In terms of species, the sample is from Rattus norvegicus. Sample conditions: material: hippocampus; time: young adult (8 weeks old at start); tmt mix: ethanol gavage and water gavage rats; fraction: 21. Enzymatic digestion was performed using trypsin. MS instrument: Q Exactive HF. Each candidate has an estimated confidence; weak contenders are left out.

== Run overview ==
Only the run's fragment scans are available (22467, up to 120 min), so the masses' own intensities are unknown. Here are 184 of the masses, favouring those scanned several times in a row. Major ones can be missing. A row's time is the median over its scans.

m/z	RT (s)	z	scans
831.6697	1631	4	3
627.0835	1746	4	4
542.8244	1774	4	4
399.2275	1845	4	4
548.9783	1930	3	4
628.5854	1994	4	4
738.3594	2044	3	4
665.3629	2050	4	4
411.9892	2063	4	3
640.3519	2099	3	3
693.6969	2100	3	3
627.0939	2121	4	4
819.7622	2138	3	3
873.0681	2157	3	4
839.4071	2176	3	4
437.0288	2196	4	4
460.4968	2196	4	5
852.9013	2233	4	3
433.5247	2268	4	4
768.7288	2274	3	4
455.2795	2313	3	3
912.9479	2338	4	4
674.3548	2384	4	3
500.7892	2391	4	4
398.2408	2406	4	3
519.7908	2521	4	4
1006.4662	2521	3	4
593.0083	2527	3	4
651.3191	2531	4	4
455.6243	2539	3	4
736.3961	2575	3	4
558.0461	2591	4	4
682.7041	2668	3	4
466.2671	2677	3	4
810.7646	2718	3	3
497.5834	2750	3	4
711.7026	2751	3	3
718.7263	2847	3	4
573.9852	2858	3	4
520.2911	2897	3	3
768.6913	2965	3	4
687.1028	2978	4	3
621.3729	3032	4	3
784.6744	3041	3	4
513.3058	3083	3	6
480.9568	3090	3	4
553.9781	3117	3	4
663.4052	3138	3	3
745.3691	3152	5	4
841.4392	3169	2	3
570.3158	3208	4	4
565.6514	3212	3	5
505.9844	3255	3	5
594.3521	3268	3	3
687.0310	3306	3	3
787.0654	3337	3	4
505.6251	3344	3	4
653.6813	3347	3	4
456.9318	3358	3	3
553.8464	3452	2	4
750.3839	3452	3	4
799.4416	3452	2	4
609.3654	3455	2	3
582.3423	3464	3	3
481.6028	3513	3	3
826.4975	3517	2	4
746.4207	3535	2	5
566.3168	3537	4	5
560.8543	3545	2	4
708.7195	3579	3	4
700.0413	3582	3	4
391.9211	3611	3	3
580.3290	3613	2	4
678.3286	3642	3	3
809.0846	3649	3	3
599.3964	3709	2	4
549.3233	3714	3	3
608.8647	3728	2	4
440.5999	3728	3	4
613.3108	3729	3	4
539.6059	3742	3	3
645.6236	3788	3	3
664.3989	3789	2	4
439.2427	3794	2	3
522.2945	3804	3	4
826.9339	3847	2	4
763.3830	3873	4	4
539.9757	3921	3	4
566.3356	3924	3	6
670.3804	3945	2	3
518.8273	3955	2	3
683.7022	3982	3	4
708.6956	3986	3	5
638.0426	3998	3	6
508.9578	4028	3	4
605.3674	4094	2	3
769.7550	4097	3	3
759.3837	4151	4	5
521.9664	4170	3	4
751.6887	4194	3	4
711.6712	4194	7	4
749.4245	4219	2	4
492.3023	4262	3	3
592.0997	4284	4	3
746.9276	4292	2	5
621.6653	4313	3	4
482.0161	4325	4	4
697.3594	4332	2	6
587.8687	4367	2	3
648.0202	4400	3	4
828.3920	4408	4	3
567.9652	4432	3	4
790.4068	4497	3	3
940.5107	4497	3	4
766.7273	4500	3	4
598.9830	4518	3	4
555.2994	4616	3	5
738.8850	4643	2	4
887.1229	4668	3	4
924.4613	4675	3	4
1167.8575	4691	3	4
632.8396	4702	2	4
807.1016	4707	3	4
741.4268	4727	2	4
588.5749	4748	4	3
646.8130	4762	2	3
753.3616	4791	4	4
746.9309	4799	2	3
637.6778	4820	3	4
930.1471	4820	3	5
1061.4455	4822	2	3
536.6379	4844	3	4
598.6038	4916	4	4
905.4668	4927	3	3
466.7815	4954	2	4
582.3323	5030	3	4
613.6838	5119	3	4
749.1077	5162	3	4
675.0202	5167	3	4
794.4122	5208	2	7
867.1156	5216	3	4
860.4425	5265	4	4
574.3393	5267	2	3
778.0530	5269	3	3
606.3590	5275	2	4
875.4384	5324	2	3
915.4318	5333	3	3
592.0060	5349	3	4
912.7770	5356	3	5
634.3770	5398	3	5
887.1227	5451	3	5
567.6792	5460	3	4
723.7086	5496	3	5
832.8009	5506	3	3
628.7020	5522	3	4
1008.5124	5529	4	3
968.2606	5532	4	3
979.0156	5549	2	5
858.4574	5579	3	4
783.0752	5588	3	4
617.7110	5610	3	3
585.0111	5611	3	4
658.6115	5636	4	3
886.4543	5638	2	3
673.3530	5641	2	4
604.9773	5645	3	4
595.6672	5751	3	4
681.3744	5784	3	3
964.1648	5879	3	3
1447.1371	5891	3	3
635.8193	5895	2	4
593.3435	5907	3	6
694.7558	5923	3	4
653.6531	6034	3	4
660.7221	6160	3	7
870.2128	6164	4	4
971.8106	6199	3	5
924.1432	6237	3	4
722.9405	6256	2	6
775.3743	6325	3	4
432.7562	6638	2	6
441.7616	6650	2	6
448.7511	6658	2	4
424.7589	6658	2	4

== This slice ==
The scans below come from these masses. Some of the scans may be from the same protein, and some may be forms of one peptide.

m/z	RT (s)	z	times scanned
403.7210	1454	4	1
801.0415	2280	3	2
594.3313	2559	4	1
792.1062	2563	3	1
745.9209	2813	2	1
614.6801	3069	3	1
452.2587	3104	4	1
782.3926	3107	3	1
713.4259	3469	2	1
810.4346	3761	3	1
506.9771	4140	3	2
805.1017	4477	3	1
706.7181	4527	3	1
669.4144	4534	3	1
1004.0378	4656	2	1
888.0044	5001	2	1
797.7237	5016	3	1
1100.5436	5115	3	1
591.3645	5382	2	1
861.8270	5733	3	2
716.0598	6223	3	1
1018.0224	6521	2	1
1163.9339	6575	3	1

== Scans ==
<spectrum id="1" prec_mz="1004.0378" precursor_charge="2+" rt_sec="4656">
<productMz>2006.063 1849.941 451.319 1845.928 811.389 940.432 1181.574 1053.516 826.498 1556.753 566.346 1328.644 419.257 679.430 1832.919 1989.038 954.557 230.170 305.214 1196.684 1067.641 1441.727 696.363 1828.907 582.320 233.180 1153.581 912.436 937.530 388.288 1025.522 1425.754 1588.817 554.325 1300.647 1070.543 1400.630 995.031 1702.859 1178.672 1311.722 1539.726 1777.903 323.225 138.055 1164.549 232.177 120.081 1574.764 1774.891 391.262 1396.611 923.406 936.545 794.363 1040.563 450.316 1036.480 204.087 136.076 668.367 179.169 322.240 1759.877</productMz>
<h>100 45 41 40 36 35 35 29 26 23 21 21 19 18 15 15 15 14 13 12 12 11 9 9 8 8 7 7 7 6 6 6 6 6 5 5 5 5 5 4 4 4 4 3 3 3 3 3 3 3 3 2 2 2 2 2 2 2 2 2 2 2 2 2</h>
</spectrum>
Interpreted peaks: {"451.319": "y1", "811.389": "b4", "940.432": "b5", "1181.574": "b7", "1053.516": "b6", "826.498": "y4", "1556.753": "b10", "566.346": "y2", "1328.644": "b8", "419.257": "b1", "679.430": "y3", "954.557": "y5", "305.214": "intact tag", "1196.684": "y7", "1067.641": "y6", "1441.727": "b9", "696.363": "b3", "582.320": "b2", "1153.581": "a7", "912.436": "a5", "937.530": "y5-NH3", "1025.522": "a6", "1425.754": "y9", "1588.817": "y10", "554.325": "a2", "1300.647": "a8", "995.031": "precursor-H2O++", "1178.672": "y7-H2O", "1311.722": "y8", "1539.726": "b10-NH3", "1164.549": "b7-NH3", "120.081": "immonium F", "391.262": "a1", "923.406": "b5-NH3", "936.545": "y5-H2O", "794.363": "b4-NH3", "136.076": "immonium Y", "668.367": "a3"}
Proposed sequence: [TMTpro]-NYNDELQFLDK[TMTpro]
Match confidence: 0.99
Source protein: RNA-splicing ligase RtcB homolog (Rtcb, Q6AYT3)

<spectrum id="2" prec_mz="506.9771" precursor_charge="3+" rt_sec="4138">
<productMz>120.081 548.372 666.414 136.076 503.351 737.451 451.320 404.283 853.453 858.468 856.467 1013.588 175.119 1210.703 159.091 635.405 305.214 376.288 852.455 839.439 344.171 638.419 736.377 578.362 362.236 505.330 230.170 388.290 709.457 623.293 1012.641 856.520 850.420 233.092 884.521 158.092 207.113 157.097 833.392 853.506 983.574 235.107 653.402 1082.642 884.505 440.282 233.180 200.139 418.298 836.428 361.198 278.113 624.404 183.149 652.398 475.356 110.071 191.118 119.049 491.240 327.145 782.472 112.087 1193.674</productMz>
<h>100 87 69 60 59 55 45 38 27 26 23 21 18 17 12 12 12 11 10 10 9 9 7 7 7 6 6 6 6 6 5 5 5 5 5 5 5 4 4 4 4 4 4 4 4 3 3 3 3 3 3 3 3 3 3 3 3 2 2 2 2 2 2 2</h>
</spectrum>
Interpreted peaks: {"120.081": "immonium F", "548.372": "y2", "666.414": "b3", "136.076": "immonium Y", "503.351": "b2", "737.451": "b4", "451.320": "y1", "404.283": "b1", "635.405": "y3", "305.214": "intact tag", "376.288": "a1", "638.419": "a3", "709.457": "a4", "856.520": "a5", "884.521": "b5", "207.113": "internal YA-CO", "853.506": "y5", "235.107": "internal YA", "475.356": "a2", "782.472": "y4"}
Proposed sequence: [TMTpro]-VVYAFSPK[TMTpro]
Match confidence: 0.99
Source protein: Rho GTPase activating protein 32 (Arhgap32, A0ABK0LN08)

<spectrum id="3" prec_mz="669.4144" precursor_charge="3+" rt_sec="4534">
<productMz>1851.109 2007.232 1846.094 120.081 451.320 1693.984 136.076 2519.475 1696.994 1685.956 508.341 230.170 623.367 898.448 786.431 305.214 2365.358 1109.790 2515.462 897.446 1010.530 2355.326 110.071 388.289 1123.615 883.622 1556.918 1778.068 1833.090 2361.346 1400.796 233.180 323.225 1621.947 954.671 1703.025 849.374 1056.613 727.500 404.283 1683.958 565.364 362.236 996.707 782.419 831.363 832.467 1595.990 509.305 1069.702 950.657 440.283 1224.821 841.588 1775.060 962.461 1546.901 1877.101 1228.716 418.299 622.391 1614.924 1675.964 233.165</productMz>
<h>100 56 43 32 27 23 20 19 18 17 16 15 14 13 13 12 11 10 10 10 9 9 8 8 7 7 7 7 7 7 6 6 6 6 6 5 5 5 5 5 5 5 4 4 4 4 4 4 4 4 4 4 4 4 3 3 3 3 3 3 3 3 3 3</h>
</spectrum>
Interpreted peaks: {"120.081": "immonium F", "451.320": "y1", "305.214": "intact tag", "1109.790": "y4", "897.446": "b5", "1010.530": "b6", "1123.615": "b7", "883.622": "y2", "362.236": "b1", "996.707": "y3", "782.419": "b4", "509.305": "b2", "1224.821": "y5"}
Proposed sequence: [TMTpro]-GFC[Carbamidomethyl]IDILK[TMTpro]K[TMTpro]
Match confidence: 0.99
Source protein: Glutamate receptor ionotropic, NMDA 2A (Grin2a, Q00959) (or a close relative)

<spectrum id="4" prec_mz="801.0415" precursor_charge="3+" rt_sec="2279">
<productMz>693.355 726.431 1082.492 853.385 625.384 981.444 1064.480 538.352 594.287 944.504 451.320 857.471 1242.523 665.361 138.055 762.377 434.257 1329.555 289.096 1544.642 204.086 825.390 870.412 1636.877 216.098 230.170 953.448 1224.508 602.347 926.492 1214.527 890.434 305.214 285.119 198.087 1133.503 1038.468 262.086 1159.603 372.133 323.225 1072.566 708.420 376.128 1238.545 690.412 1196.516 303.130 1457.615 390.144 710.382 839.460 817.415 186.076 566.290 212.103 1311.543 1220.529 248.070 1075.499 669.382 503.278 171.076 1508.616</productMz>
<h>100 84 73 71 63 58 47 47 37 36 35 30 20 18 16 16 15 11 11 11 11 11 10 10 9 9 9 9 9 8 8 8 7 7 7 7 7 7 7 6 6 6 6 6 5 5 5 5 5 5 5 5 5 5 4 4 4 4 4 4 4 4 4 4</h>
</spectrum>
Interpreted peaks: {"693.355": "b3", "726.431": "y4", "1082.492": "b6", "853.385": "b4", "625.384": "y3", "981.444": "b5", "1064.480": "b6-H2O", "538.352": "y2", "594.287": "b2", "944.504": "y6", "451.320": "y1", "857.471": "y5", "1242.523": "b7", "665.361": "a3", "434.257": "b1", "1329.555": "b8", "289.096": "internal C[Carbamidomethyl]Q", "1544.642": "b10", "825.390": "a4", "216.098": "internal SQ", "953.448": "a5", "1224.508": "b7-H2O", "926.492": "y6-H2O", "1214.527": "a7", "305.214": "intact tag", "285.119": "internal SQS-H2O", "198.087": "internal SQ-H2O", "262.086": "internal TC[Carbamidomethyl]", "1159.603": "y8", "372.133": "internal C[Carbamidomethyl]QT-H2O", "1072.566": "y7", "708.420": "y4-H2O", "376.128": "internal C[Carbamidomethyl]SQ", "303.130": "internal SQS", "1457.615": "b9", "390.144": "internal C[Carbamidomethyl]QT", "839.460": "y5-H2O", "566.290": "a2", "1311.543": "b8-H2O", "248.070": "internal C[Carbamidomethyl]S"}
Proposed sequence: [TMTpro]-EC[Carbamidomethyl]VC[Carbamidomethyl]QTC[Carbamidomethyl]SQSMTSSK[TMTpro]
Match confidence: 0.99
Source protein: Actin binding LIM protein family, member 3 (Ablim3, A0ABK0M3S5)

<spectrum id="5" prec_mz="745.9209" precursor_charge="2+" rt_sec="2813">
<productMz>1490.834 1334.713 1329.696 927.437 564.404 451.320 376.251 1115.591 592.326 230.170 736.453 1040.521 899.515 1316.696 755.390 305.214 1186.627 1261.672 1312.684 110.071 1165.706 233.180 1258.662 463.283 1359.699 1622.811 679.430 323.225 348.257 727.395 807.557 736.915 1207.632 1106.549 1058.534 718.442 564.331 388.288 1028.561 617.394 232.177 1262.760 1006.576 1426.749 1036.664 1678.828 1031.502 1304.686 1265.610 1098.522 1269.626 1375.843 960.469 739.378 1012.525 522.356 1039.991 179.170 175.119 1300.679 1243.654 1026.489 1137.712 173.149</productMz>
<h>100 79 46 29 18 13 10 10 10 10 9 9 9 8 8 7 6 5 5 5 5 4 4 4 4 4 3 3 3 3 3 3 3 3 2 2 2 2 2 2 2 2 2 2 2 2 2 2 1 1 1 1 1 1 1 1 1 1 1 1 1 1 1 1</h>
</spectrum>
Interpreted peaks: {"1490.834": "precursor", "927.437": "b6", "564.404": "y2", "451.320": "y1", "376.251": "b1", "1115.591": "y7", "592.326": "b3", "736.453": "y4", "1040.521": "b7", "899.515": "y5", "755.390": "b4", "305.214": "intact tag", "463.283": "b2", "679.430": "y3", "348.257": "a1", "727.395": "a4", "736.915": "precursor-H2O++", "718.442": "y4-H2O", "564.331": "a3", "1028.561": "y6", "1012.525": "a7"}
Proposed sequence: [TMTpro]-ASEYGDLK[TMTpro]
Match confidence: 0.99
Source protein: Serine/threonine-protein kinase PAK 5 (Pak5, D4A280)

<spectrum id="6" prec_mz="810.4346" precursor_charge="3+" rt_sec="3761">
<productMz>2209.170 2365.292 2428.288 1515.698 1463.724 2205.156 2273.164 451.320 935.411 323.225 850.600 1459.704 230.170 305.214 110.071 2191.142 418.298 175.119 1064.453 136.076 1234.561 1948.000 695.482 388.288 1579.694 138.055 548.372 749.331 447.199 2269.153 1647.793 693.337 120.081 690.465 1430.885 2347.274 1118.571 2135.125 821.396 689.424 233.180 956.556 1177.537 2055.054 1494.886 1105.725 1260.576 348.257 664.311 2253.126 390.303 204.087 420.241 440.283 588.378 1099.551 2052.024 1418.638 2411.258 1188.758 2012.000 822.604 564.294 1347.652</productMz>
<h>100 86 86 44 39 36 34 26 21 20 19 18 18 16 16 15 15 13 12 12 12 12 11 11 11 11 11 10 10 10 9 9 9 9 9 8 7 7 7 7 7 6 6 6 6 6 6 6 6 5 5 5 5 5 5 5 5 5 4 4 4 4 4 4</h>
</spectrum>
Interpreted peaks: {"1515.698": "y13-CH4SO", "935.411": "y7", "850.600": "b2", "305.214": "intact tag", "418.298": "b1", "175.119": "y1", "1064.453": "y8", "1948.000": "y14-CH4SO", "1579.694": "y13", "749.331": "y6", "447.199": "y3-NH3", "1430.885": "b8-CH4SO", "1177.537": "y9", "1494.886": "b8", "1105.725": "b5", "1260.576": "y10-CH4SO", "390.303": "a1", "1418.638": "y12-CH4SO", "1188.758": "b6-CH4SO", "2012.000": "y14", "822.604": "a2"}
Proposed sequence: [TMTpro]-LK[TMTpro]PGTM[Oxidation]IEWGNNW[Dioxidation]AR
Match confidence: 0.35
Source protein: Nipsnap homolog 1 (Nipsnap1, A0A8I6ALY8), if the peptide is right

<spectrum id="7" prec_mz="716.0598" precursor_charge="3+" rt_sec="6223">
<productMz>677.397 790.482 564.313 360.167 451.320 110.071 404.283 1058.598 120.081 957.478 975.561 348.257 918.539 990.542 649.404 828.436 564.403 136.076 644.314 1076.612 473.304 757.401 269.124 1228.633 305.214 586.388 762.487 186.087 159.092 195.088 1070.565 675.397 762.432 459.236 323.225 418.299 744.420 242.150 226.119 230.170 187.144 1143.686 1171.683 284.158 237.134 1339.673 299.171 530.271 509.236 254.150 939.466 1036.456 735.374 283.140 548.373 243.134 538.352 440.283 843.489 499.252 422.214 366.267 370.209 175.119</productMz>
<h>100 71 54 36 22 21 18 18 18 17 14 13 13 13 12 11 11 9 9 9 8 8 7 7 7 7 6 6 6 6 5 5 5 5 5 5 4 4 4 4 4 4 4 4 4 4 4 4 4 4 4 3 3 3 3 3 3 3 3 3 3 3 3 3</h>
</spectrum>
Interpreted peaks: {"677.397": "b3", "790.482": "b4", "564.313": "b2", "360.167": "y3", "110.071": "immonium H", "404.283": "b1", "1058.598": "b7-H2O", "120.081": "immonium F", "957.478": "y9", "975.561": "b6", "918.539": "b5", "649.404": "a3", "828.436": "y8", "644.314": "y6", "1076.612": "b7", "757.401": "y7", "1228.633": "y12", "305.214": "intact tag", "762.487": "a4", "186.087": "internal QG", "195.088": "internal HG", "1070.565": "y10", "459.236": "y4", "242.150": "internal IQ", "1171.683": "b8-H2O", "237.134": "internal VH", "1339.673": "y13-NH3", "299.171": "internal IQG", "530.271": "y5", "939.466": "y9-H2O", "243.134": "internal IE", "422.214": "internal NAVH", "370.209": "internal ALNA"}
Proposed sequence: [TMTpro]-VC[Carbamidomethyl]LIQGTIEALNAVHGF
Match confidence: 0.99
Source protein: RNA-binding protein Nova-1 (Nova1, Q80WA4)

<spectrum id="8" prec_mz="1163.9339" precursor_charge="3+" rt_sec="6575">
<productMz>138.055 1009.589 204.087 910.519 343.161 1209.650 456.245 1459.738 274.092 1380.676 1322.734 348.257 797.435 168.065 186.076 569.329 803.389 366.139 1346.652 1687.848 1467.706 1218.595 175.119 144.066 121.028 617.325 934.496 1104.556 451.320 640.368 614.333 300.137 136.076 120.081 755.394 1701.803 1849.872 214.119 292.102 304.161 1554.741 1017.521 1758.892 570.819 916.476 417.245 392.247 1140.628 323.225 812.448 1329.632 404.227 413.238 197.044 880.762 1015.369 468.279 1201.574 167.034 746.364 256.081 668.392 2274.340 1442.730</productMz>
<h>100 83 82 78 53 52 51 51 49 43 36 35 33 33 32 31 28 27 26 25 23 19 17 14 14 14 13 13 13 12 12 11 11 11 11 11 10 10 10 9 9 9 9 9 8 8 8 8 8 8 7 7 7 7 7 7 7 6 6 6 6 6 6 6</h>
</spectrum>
Interpreted peaks: {"1009.589": "b6", "910.519": "b5", "1209.650": "b8-H2O", "1380.676": "y12", "1322.734": "b9-H2O", "797.435": "b4", "1467.706": "y13", "175.119": "y1", "934.496": "y8", "136.076": "immonium Y", "120.081": "immonium F", "1701.803": "y15", "1554.741": "y14", "916.476": "y8-H2O", "1140.628": "b7", "404.227": "y3", "468.279": "b1", "668.392": "b3"}
Proposed sequence: [TMTpro]-YVTEIVMSIVTTFFSSPFSDQSTTLQTR
Match confidence: 0.90
Source protein: Inositol 1,4,5-trisphosphate-gated calcium channel ITPR1 (Itpr1, P29994)

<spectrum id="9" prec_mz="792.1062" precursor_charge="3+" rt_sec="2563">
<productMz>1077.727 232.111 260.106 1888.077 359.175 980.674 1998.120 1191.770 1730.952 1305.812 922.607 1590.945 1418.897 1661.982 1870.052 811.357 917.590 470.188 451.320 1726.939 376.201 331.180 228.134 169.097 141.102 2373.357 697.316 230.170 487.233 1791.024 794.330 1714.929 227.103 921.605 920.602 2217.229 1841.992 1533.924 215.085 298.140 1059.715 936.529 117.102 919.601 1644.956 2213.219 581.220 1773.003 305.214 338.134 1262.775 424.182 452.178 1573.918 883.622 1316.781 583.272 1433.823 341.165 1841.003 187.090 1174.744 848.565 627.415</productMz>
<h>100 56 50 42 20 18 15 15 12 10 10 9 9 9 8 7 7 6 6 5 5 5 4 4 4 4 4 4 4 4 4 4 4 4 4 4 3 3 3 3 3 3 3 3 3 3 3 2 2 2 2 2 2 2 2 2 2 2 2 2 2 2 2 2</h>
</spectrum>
Interpreted peaks: {"1077.727": "y4", "232.111": "a2", "260.106": "b2", "1888.077": "y12", "359.175": "b3", "980.674": "y3", "1998.120": "y13-H2O", "1191.770": "y5", "1305.812": "y6", "1590.945": "y9", "1418.897": "y7", "1661.982": "y10", "1870.052": "y12-H2O", "470.188": "internal PEAGD", "451.320": "y1", "331.180": "a3", "228.134": "internal VQ", "487.233": "b4", "1791.024": "y11", "227.103": "internal PE", "1533.924": "y8", "298.140": "internal PEA", "1059.715": "y4-H2O", "1644.956": "y10-NH3", "1773.003": "y11-H2O", "305.214": "intact tag", "1573.918": "y9-NH3", "883.622": "y2", "583.272": "internal PEAGDL", "341.165": "b3-H2O", "1174.744": "y5-NH3", "627.415": "internal PPK[TMTpro]"}
Proposed sequence: C[Carbamidomethyl]VVQPEAGDLNNPPK[TMTpro]K[TMTpro]
Match confidence: 0.99
Source protein: Inositol 1,4,5-trisphosphate-gated calcium channel ITPR1 (Itpr1, P29994)

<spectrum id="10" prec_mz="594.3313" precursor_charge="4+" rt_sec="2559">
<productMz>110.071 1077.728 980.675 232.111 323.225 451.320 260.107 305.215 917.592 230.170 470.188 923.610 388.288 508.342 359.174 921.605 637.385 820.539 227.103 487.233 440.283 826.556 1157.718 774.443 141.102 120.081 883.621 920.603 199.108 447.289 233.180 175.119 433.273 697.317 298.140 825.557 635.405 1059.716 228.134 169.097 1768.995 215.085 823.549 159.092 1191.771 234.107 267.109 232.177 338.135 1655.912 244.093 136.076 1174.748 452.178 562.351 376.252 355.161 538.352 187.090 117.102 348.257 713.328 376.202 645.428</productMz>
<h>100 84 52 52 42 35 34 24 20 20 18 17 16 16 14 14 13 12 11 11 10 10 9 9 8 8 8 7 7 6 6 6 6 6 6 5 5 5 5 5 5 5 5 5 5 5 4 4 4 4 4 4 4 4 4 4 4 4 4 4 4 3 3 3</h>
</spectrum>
Same neutral mass as scan 9, at another charge and at about the same time. The peaks in common include that scan's b2, b3, b4, y1, y2, y3, y4 and y5.
Interpreted peaks: {"1077.728": "y4", "980.675": "y3", "232.111": "a2", "451.320": "y1", "260.107": "b2", "305.215": "intact tag", "470.188": "internal PEAGD", "359.174": "b3", "487.233": "b4", "883.621": "y2", "298.140": "internal PEA", "1059.716": "y4-H2O", "1191.771": "y5", "244.093": "internal AGD", "1174.748": "y5-NH3", "355.161": "internal QPE", "713.328": "b6"}
Proposed sequence: C[Carbamidomethyl]VVQPEAGDLNNPPK[TMTpro]K[TMTpro]
Match confidence: 0.99
Source protein: Inositol 1,4,5-trisphosphate-gated calcium channel ITPR1 (Itpr1, P29994)

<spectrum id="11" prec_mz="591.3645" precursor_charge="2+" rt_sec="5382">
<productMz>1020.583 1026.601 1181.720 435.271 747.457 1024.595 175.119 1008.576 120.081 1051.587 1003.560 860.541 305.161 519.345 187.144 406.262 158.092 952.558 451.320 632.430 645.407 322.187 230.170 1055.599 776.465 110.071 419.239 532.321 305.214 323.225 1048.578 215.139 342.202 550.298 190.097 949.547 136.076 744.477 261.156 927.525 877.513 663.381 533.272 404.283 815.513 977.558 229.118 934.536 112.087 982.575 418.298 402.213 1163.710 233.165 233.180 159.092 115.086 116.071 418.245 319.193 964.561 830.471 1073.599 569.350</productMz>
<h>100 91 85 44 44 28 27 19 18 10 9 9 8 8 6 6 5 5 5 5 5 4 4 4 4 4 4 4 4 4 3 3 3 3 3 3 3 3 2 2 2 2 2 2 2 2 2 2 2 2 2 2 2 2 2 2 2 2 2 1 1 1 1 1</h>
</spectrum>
Interpreted peaks: {"1181.720": "precursor", "435.271": "y3", "747.457": "b4", "175.119": "y1", "120.081": "immonium F", "860.541": "b5", "305.161": "y2-NH3", "519.345": "b2", "406.262": "b1", "158.092": "y1-NH3", "632.430": "b3", "322.187": "y2", "776.465": "y6", "305.214": "intact tag", "342.202": "internal ILD", "550.298": "y4", "663.381": "y5", "533.272": "y4-NH3", "112.087": "immonium R-NH3", "418.245": "y3-NH3"}
Proposed sequence: [TMTpro]-TILDIFR
Match confidence: 0.99
Source protein: FAS-associated factor 2 (rCG_24095, A6KAX8)

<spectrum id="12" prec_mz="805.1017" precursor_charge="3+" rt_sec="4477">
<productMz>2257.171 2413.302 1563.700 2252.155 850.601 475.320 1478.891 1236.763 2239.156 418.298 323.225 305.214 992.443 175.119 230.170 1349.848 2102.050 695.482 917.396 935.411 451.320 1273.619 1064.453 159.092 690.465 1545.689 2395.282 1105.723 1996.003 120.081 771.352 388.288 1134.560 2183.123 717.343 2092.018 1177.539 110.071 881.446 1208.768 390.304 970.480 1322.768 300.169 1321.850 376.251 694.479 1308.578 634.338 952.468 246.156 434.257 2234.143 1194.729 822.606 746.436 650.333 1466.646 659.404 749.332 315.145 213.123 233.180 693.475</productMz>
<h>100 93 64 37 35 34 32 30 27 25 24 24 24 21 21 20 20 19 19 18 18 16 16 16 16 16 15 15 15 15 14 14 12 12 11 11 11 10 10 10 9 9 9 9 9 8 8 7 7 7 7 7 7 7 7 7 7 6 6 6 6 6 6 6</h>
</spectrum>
Interpreted peaks: {"2413.302": "precursor", "1563.700": "y13", "850.601": "b2", "1478.891": "b8", "1236.763": "b6", "418.298": "b1", "305.214": "intact tag", "175.119": "y1", "1349.848": "b7", "935.411": "y7", "1064.453": "y8", "159.092": "immonium W", "1545.689": "y13-H2O", "1105.723": "b5", "1996.003": "y14", "1177.539": "y9", "1208.768": "a6", "390.304": "a1", "1321.850": "a7", "1308.578": "y10", "246.156": "y2", "822.606": "a2", "1466.646": "y12", "749.332": "y6"}
Proposed sequence: [TMTpro]-LK[TMTpro]PGTMIEWGNNW[Dioxidation]AR
Match confidence: 0.45
Competing matches: [TMTpro]-LK[TMTpro]PGTMIEW[Dioxidation]GNNWAR - 0.45
Source protein: Nipsnap homolog 1 (Nipsnap1, A0A8I6ALY8)

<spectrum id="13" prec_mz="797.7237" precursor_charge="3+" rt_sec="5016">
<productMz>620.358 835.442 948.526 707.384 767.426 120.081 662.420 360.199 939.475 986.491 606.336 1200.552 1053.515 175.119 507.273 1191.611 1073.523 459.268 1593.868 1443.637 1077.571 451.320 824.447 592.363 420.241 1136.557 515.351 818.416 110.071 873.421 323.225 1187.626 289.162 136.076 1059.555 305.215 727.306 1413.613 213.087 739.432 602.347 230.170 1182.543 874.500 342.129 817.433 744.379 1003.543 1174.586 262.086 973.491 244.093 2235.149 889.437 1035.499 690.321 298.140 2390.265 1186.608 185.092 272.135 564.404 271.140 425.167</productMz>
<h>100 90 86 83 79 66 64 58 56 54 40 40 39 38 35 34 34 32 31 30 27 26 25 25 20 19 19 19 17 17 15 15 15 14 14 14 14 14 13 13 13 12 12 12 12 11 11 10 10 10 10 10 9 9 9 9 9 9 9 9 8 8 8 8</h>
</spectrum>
Interpreted peaks: {"620.358": "b3", "835.442": "y7", "948.526": "y8", "707.384": "y6", "767.426": "b4", "120.081": "immonium F", "360.199": "y3", "939.475": "b6", "606.336": "y5", "1200.552": "b8", "1053.515": "b7", "175.119": "y1", "507.273": "b2", "1191.611": "y10", "459.268": "y4", "1443.637": "b10", "1077.571": "y9", "824.447": "b5", "592.363": "a3", "420.241": "b1", "1136.557": "b8-CH4SO", "818.416": "y7-NH3", "289.162": "y2", "1059.555": "y9-H2O", "305.215": "intact tag", "739.432": "a4", "602.347": "b3-H2O", "1182.543": "b8-H2O", "817.433": "y7-H2O", "1174.586": "y10-NH3", "262.086": "internal NM[Oxidation]", "244.093": "internal NE", "1035.499": "b7-H2O", "272.135": "y2-NH3"}
Proposed sequence: [TMTpro]-DSIFGDNM[Oxidation]NELQTFVANR
Match confidence: 0.99
Source protein: Glutamate receptor ionotropic, NMDA 2A (Grin2a, Q00959)

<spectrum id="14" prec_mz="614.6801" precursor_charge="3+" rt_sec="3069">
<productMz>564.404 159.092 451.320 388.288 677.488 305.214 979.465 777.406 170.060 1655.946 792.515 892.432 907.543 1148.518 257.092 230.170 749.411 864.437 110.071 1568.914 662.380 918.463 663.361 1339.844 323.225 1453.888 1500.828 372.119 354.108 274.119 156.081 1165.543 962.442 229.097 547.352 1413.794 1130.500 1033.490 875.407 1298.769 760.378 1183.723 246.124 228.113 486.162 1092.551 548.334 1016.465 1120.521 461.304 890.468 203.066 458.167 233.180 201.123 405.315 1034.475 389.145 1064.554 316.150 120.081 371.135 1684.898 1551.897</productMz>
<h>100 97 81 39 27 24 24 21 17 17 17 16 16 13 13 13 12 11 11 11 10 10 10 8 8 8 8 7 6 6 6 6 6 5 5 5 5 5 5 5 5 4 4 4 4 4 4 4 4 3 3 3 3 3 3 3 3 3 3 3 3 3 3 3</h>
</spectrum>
Interpreted peaks: {"564.404": "y2", "159.092": "immonium W", "451.320": "y1", "677.488": "y3", "305.214": "intact tag", "777.406": "internal DNK[TMTpro]D", "1655.946": "y9", "792.515": "y4", "907.543": "y5", "1148.518": "b7-NH3", "749.411": "internal SDNK[TMTpro]", "1568.914": "y8", "662.380": "internal DNK[TMTpro]", "918.463": "b5-NH3", "663.361": "internal K[TMTpro]DD", "1339.844": "y6", "1453.888": "y7", "274.119": "b2", "1165.543": "b7", "547.352": "internal NK[TMTpro]", "1033.490": "b6-NH3", "246.124": "a2", "486.162": "b4-NH3", "548.334": "internal K[TMTpro]D", "203.066": "internal SD", "389.145": "b3", "371.135": "b3-H2O", "1551.897": "y8-NH3"}
Proposed sequence: WSDNK[TMTpro]DDILK[TMTpro]
Match confidence: 0.99
Source protein: Inositol 1,4,5-trisphosphate-gated calcium channel ITPR1 (Itpr1, P29994)

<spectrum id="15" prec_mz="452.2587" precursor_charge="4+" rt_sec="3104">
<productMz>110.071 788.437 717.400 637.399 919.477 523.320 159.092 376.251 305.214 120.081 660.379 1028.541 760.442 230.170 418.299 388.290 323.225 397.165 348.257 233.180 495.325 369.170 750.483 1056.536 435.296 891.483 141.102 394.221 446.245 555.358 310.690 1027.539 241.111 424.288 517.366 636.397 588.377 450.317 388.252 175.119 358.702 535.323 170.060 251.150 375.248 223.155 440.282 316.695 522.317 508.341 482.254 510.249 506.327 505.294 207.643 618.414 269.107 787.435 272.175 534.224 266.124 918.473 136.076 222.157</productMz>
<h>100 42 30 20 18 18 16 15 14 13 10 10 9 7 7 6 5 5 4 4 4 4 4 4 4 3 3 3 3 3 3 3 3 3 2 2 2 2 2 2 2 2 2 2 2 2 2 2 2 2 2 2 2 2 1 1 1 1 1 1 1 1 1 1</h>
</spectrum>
Interpreted peaks: {"110.071": "immonium H", "788.437": "b5", "717.400": "b4", "637.399": "y2", "919.477": "b6", "523.320": "b2", "159.092": "immonium W", "376.251": "b1", "305.214": "intact tag", "120.081": "immonium F", "660.379": "b3", "1028.541": "a7", "760.442": "a5", "397.165": "internal HGAM", "348.257": "a1", "495.325": "a2", "750.483": "y3", "1056.536": "b7", "891.483": "a6", "310.690": "y2-NH3++", "241.111": "internal MH-CO", "251.150": "internal HL", "223.155": "internal HL-CO", "269.107": "internal MH", "266.124": "internal HGA"}
Proposed sequence: [TMTpro]-AFHGAMHLWK[TMTpro]
Match confidence: 0.99
Source protein: Elongator complex protein 2 (Elp2, Q496Z0)

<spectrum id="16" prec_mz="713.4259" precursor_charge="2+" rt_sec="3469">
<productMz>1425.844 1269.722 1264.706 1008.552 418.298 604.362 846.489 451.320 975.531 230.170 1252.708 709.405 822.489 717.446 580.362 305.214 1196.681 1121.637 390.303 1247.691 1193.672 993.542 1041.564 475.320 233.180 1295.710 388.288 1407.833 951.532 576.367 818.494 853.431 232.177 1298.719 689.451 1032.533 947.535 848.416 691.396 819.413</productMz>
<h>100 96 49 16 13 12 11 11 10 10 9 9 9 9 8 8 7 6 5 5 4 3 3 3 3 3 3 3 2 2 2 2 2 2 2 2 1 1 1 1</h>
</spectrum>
Interpreted peaks: {"1425.844": "precursor", "1008.552": "y6", "418.298": "b1", "604.362": "b3", "846.489": "b5", "451.320": "y1", "975.531": "b6", "709.405": "y3", "822.489": "y4", "717.446": "b4", "580.362": "y2", "305.214": "intact tag", "390.303": "a1", "475.320": "b2", "951.532": "y5", "576.367": "a3", "818.494": "a5", "689.451": "a4", "947.535": "a6", "691.396": "y3-H2O"}
Proposed sequence: [TMTpro]-LGELEEK[TMTpro]
Match confidence: 0.99
Source protein: Syntaxin binding protein 5L (Stxbp5l, D3ZU84)

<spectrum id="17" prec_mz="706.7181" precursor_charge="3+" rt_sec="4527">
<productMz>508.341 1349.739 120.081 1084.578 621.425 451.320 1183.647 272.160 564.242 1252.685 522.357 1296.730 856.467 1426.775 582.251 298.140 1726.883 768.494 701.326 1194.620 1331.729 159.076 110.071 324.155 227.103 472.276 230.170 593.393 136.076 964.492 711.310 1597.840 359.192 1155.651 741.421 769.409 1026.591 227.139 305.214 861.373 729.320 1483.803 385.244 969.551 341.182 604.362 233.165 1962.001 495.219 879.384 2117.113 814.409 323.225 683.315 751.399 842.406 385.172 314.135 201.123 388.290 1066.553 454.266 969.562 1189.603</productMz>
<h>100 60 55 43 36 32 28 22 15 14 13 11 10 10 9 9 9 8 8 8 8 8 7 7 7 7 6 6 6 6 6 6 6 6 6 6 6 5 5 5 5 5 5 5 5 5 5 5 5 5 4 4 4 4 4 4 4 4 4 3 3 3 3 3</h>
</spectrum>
Interpreted peaks: {"508.341": "y2", "1349.739": "y11", "120.081": "immonium F", "621.425": "y3", "451.320": "y1", "272.160": "b3", "1252.685": "y10", "298.140": "internal PEA", "768.494": "y4", "1331.729": "y11-H2O", "159.076": "b2", "324.155": "internal PPE", "227.103": "internal PE", "472.276": "b5", "769.409": "b8", "1026.591": "y8", "305.214": "intact tag", "385.244": "b4", "495.219": "internal PPEGGG", "751.399": "b8-H2O", "385.172": "internal SPEA", "314.135": "internal SPE", "201.123": "internal LS", "454.266": "b5-H2O", "969.562": "y7"}
Proposed sequence: SALLSPEAPPEGGGSFLGK[TMTpro]
Match confidence: 0.99
Source protein: Endonuclease domain containing 1 (Endod1, D3ZIP8)

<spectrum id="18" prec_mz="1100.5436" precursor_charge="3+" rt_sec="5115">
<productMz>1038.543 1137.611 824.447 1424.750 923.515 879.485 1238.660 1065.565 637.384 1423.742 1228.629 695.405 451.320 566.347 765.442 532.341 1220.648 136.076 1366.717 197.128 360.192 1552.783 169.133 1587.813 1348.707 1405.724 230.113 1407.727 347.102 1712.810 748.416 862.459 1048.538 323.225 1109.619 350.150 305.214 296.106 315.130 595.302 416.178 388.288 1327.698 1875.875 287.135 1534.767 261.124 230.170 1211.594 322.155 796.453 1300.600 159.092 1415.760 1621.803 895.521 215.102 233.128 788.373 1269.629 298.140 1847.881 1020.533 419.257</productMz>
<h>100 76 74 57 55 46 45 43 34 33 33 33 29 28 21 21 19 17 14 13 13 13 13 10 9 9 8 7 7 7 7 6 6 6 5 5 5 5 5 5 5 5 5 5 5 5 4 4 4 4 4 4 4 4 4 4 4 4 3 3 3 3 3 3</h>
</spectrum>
Interpreted peaks: {"1038.543": "b7", "1137.611": "b8", "824.447": "b5", "1424.750": "y9", "923.515": "b6", "879.485": "y5", "1238.660": "b9", "1065.565": "y6", "637.384": "y3", "1423.742": "b11", "1228.629": "y7", "695.405": "b4", "451.320": "y1", "566.347": "y2", "765.442": "y4", "532.341": "b3", "1220.648": "b9-H2O", "136.076": "immonium Y", "1366.717": "b10", "197.128": "internal PV", "360.192": "internal YPV", "1552.783": "b12", "169.133": "internal PV-CO", "1587.813": "y10", "1348.707": "b10-H2O", "1405.724": "b11-H2O", "230.113": "internal TQ", "1407.727": "y9-NH3", "347.102": "internal GEC[Carbamidomethyl]", "1712.810": "b13", "748.416": "y4-NH3", "862.459": "y5-NH3", "1048.538": "y6-NH3", "1109.619": "a8", "350.150": "internal YW", "305.214": "intact tag", "315.130": "internal QGE", "416.178": "internal TQGE", "1327.698": "y8", "1875.875": "b14", "287.135": "internal TQG", "1534.767": "b12-H2O", "261.124": "internal YP", "1211.594": "y7-NH3", "322.155": "internal YW-CO", "796.453": "a5", "159.092": "immonium W", "895.521": "a6", "215.102": "internal VD", "233.128": "internal YP-CO", "788.373": "internal PVYWNQ", "1847.881": "a14", "1020.533": "b7-H2O", "419.257": "b2"}
Proposed sequence: [TMTpro]-GGLYEVDVTQGEC[Carbamidomethyl]YPVYWNQADK[TMTpro]
Match confidence: 0.99
Source protein: DDHD domain containing 1 (Ddhd1, A0A8I5ZSB2)

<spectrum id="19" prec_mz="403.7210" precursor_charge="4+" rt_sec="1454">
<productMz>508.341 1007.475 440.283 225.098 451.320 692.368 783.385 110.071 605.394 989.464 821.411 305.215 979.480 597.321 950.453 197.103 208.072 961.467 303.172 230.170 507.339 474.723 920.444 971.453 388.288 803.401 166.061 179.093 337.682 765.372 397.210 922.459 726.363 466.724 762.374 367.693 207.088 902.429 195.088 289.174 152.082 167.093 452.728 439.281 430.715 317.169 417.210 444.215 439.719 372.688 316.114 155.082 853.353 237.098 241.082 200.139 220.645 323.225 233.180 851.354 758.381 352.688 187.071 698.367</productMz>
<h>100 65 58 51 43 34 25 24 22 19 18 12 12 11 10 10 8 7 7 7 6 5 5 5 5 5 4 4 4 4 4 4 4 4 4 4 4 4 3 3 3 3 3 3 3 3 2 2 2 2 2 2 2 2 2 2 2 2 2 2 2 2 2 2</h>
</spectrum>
Interpreted peaks: {"508.341": "y2", "1007.475": "b6", "451.320": "y1", "692.368": "b3", "110.071": "immonium H", "605.394": "y3", "989.464": "b6-H2O", "821.411": "b4", "305.215": "intact tag", "979.480": "a6", "950.453": "b5", "803.401": "b4-H2O", "337.682": "b3-H2O++", "922.459": "a5", "466.724": "b5-H2O++", "316.114": "internal EEG", "155.082": "internal GP", "187.071": "internal EG"}
Proposed sequence: [TMTpro]-SHYEEGPGK[TMTpro]
Match confidence: 0.98
Source protein: Cytochrome c oxidase subunit 7C, mitochondrial (Cox7c, P80432)

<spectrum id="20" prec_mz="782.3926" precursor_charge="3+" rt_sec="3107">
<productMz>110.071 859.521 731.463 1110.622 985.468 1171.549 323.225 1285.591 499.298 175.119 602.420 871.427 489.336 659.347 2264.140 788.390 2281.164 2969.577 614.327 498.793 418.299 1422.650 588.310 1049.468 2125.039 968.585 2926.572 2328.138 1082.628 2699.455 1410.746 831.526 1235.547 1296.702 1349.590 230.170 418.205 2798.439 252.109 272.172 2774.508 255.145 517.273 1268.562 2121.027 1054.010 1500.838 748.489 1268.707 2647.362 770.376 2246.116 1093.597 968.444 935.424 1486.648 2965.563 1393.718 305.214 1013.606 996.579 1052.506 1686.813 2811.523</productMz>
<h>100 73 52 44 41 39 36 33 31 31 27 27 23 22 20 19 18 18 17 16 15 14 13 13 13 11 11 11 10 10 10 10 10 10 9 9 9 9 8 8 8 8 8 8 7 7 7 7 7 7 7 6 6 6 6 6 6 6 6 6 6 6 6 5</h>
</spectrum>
Interpreted peaks: {"110.071": "immonium H", "859.521": "b5", "731.463": "b4", "1110.622": "b7", "985.468": "y9-CH4SO", "1171.549": "y10-CH4SO", "1285.591": "y11-CH4SO", "175.119": "y1", "602.420": "b3", "871.427": "y8-CH4SO", "489.336": "b2", "659.347": "y6", "788.390": "y7", "498.793": "b6++", "418.299": "b1", "1422.650": "y12-CH4SO", "588.310": "y5", "1049.468": "y9", "968.585": "a6", "1082.628": "a7", "1410.746": "b9", "831.526": "a5", "1235.547": "y10", "1296.702": "b8", "1349.590": "y11", "418.205": "y3", "252.109": "internal HN", "517.273": "y4", "1268.707": "a8", "770.376": "y7-H2O", "1093.597": "b7-NH3", "935.424": "y8", "1486.648": "y12", "1393.718": "b9-NH3", "305.214": "intact tag", "996.579": "b6", "1686.813": "b11"}
Proposed sequence: [TMTpro]-LALEQHNWNM[Oxidation]EAAVQDR
Match confidence: 0.99
Source protein: FAS-associated factor 2 (rCG_24095, A6KAX8)

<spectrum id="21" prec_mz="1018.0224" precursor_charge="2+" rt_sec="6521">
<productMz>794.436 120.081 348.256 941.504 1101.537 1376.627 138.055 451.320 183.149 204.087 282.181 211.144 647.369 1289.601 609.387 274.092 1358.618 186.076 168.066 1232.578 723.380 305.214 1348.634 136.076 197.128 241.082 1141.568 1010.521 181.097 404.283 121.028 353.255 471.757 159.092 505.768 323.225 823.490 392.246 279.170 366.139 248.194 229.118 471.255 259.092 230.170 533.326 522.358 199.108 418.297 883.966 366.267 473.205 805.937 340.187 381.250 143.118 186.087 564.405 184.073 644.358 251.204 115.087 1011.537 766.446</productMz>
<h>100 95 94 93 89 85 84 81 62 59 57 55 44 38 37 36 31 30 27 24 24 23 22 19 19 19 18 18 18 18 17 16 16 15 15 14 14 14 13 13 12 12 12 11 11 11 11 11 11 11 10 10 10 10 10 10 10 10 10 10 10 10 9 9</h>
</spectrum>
Interpreted peaks: {"794.436": "b4", "120.081": "immonium F", "941.504": "b5", "1101.537": "b6", "1376.627": "b9", "282.181": "internal PLA", "647.369": "b3", "1289.601": "b8", "1358.618": "b9-H2O", "1232.578": "b7", "305.214": "intact tag", "1348.634": "a9", "404.283": "b1", "279.170": "y2", "533.326": "b2", "381.250": "internal PLAV", "766.446": "a4"}
Proposed sequence: [TMTpro]-VENFFC[Carbamidomethyl]MGSPLAVFL
Match confidence: 0.99
Source protein: DDHD domain containing 1 (Ddhd1, A0A8I5ZSB2)

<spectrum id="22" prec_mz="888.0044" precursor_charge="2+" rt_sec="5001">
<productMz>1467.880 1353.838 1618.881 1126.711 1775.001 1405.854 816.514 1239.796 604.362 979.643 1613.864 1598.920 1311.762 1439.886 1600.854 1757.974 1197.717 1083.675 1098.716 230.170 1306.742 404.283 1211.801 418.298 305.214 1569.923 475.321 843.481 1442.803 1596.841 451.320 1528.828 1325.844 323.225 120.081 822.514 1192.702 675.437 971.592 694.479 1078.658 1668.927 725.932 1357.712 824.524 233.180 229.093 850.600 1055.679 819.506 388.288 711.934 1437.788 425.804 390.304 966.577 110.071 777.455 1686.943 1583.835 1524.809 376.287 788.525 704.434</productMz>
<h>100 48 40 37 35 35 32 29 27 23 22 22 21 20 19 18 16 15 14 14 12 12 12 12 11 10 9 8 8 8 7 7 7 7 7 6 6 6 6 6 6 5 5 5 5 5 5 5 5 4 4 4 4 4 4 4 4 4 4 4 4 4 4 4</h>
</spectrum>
Interpreted peaks: {"1467.880": "b7", "1353.838": "b6", "1126.711": "b4", "1775.001": "precursor", "1239.796": "b5", "979.643": "b3", "1598.920": "b8", "1439.886": "a7", "1098.716": "a4", "1211.801": "a5", "418.298": "b1", "305.214": "intact tag", "843.481": "b9++", "1325.844": "a6", "120.081": "immonium F", "1668.927": "b9-NH3", "725.932": "b7-NH3++", "1357.712": "y9", "850.600": "b2", "390.304": "a1"}
Proposed sequence: [TMTpro]-LK[TMTpro]EFLNNMSA
Match confidence: 0.99
Source protein: Lysophospholipase D GDPD1 (Gdpd1, Q0VGK4)

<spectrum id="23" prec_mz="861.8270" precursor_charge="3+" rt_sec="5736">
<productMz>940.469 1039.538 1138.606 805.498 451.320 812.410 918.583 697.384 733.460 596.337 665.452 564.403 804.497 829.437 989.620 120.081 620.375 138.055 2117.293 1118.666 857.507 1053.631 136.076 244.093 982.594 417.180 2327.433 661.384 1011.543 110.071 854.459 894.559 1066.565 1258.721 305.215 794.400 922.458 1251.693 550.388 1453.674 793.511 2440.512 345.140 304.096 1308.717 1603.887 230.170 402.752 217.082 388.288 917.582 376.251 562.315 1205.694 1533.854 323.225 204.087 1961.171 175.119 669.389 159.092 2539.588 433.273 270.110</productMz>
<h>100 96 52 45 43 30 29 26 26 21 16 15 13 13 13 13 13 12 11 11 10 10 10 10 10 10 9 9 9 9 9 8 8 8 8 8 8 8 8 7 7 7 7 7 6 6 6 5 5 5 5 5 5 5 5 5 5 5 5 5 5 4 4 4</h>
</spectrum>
Interpreted peaks: {"451.320": "y1", "733.460": "b4", "665.452": "y3", "564.403": "y2", "804.497": "b5", "620.375": "b3", "894.559": "y5", "305.215": "intact tag", "793.511": "y4", "917.582": "b6"}
Proposed sequence: [TMTpro]-MLALALAESAQQASTQTLK[TMTpro]
Match confidence: 0.99
Source protein: Rho GTPase activating protein 32 (Arhgap32, A0ABK0LN08)

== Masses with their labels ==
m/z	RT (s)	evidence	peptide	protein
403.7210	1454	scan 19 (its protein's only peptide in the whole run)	[TMTpro]-SHYEEGPGK[TMTpro]	Cox7c (rests on one peptide)
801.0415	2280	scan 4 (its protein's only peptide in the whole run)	[TMTpro]-EC[Carbamidomethyl]VC[Carbamidomethyl]QTC[Carbamidomethyl]SQSMTSSK[TMTpro]	Ablim3 (rests on one peptide)
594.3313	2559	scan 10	C[Carbamidomethyl]VVQPEAGDLNNPPK[TMTpro]K[TMTpro]	Itpr1
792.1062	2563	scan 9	C[Carbamidomethyl]VVQPEAGDLNNPPK[TMTpro]K[TMTpro]	Itpr1
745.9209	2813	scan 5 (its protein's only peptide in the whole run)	[TMTpro]-ASEYGDLK[TMTpro]	Pak5 (rests on one peptide)
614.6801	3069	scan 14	WSDNK[TMTpro]DDILK[TMTpro]	Itpr1
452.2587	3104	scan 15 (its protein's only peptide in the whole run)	[TMTpro]-AFHGAMHLWK[TMTpro]	Elp2 (rests on one peptide)
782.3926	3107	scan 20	[TMTpro]-LALEQHNWNM[Oxidation]EAAVQDR	FAS-associated factor 2 (A6KAX8)
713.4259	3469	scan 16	[TMTpro]-LGELEEK[TMTpro]	Stxbp5l
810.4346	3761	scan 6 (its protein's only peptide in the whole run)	[TMTpro]-LK[TMTpro]PGTM[Oxidation]IEWGNNW[Dioxidation]AR (only a guess)	Nipsnap1, if the peptide is right (rests on one peptide)
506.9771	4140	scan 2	[TMTpro]-VVYAFSPK[TMTpro]	Arhgap32
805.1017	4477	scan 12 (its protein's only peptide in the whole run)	[TMTpro]-LK[TMTpro]PGTMIEWGNNW[Dioxidation]AR (site uncertain)	Nipsnap1 (rests on one peptide)
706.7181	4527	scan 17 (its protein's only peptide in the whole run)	SALLSPEAPPEGGGSFLGK[TMTpro]	Endod1 (rests on one peptide)
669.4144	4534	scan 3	[TMTpro]-GFC[Carbamidomethyl]IDILK[TMTpro]K[TMTpro]	Grin2a (or a close relative)
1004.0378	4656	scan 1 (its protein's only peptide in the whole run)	[TMTpro]-NYNDELQFLDK[TMTpro]	Rtcb (rests on one peptide)
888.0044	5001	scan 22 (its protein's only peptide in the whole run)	[TMTpro]-LK[TMTpro]EFLNNMSA	Gdpd1 (rests on one peptide)
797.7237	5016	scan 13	[TMTpro]-DSIFGDNM[Oxidation]NELQTFVANR	Grin2a
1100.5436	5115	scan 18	[TMTpro]-GGLYEVDVTQGEC[Carbamidomethyl]YPVYWNQADK[TMTpro]	Ddhd1
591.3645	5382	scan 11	[TMTpro]-TILDIFR	FAS-associated factor 2 (A6KAX8)
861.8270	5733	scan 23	[TMTpro]-MLALALAESAQQASTQTLK[TMTpro]	Arhgap32
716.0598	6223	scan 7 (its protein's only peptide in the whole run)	[TMTpro]-VC[Carbamidomethyl]LIQGTIEALNAVHGF	Nova1 (rests on one peptide)
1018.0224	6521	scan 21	[TMTpro]-VENFFC[Carbamidomethyl]MGSPLAVFL	Ddhd1
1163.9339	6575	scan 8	[TMTpro]-YVTEIVMSIVTTFFSSPFSDQSTTLQTR	Itpr1

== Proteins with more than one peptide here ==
- Scans 2 and 23: 2 peptides of Rho GTPase activating protein 32 (Arhgap32, A0ABK0LN08). These scans cover residues 912-919 and 1067-1085 of its 2112 residues.
- Scans 3 and 13: 2 peptides of Glutamate receptor ionotropic, NMDA 2A (Grin2a, Q00959). These scans cover residues 458-466 and 953-970 of its 1464 residues. 1 of the peptides could also come from a close relative.
- Scans 8, 9, 10 and 14: 3 peptides of Inositol 1,4,5-trisphosphate-gated calcium channel ITPR1 (Itpr1, P29994). These scans cover residues 37-52, 226-235 and 1478-1505 of its 2750 residues.
- Scans 11 and 20: 2 peptides of FAS-associated factor 2 (rCG_24095, A6KAX8). These scans cover residues 34-50 and 90-96 of its 426 residues.
- Scans 18 and 21: 2 peptides of DDHD domain containing 1 (Ddhd1, A0A8I5ZSB2). These scans cover residues 244-266 and 632-646 of its 917 residues.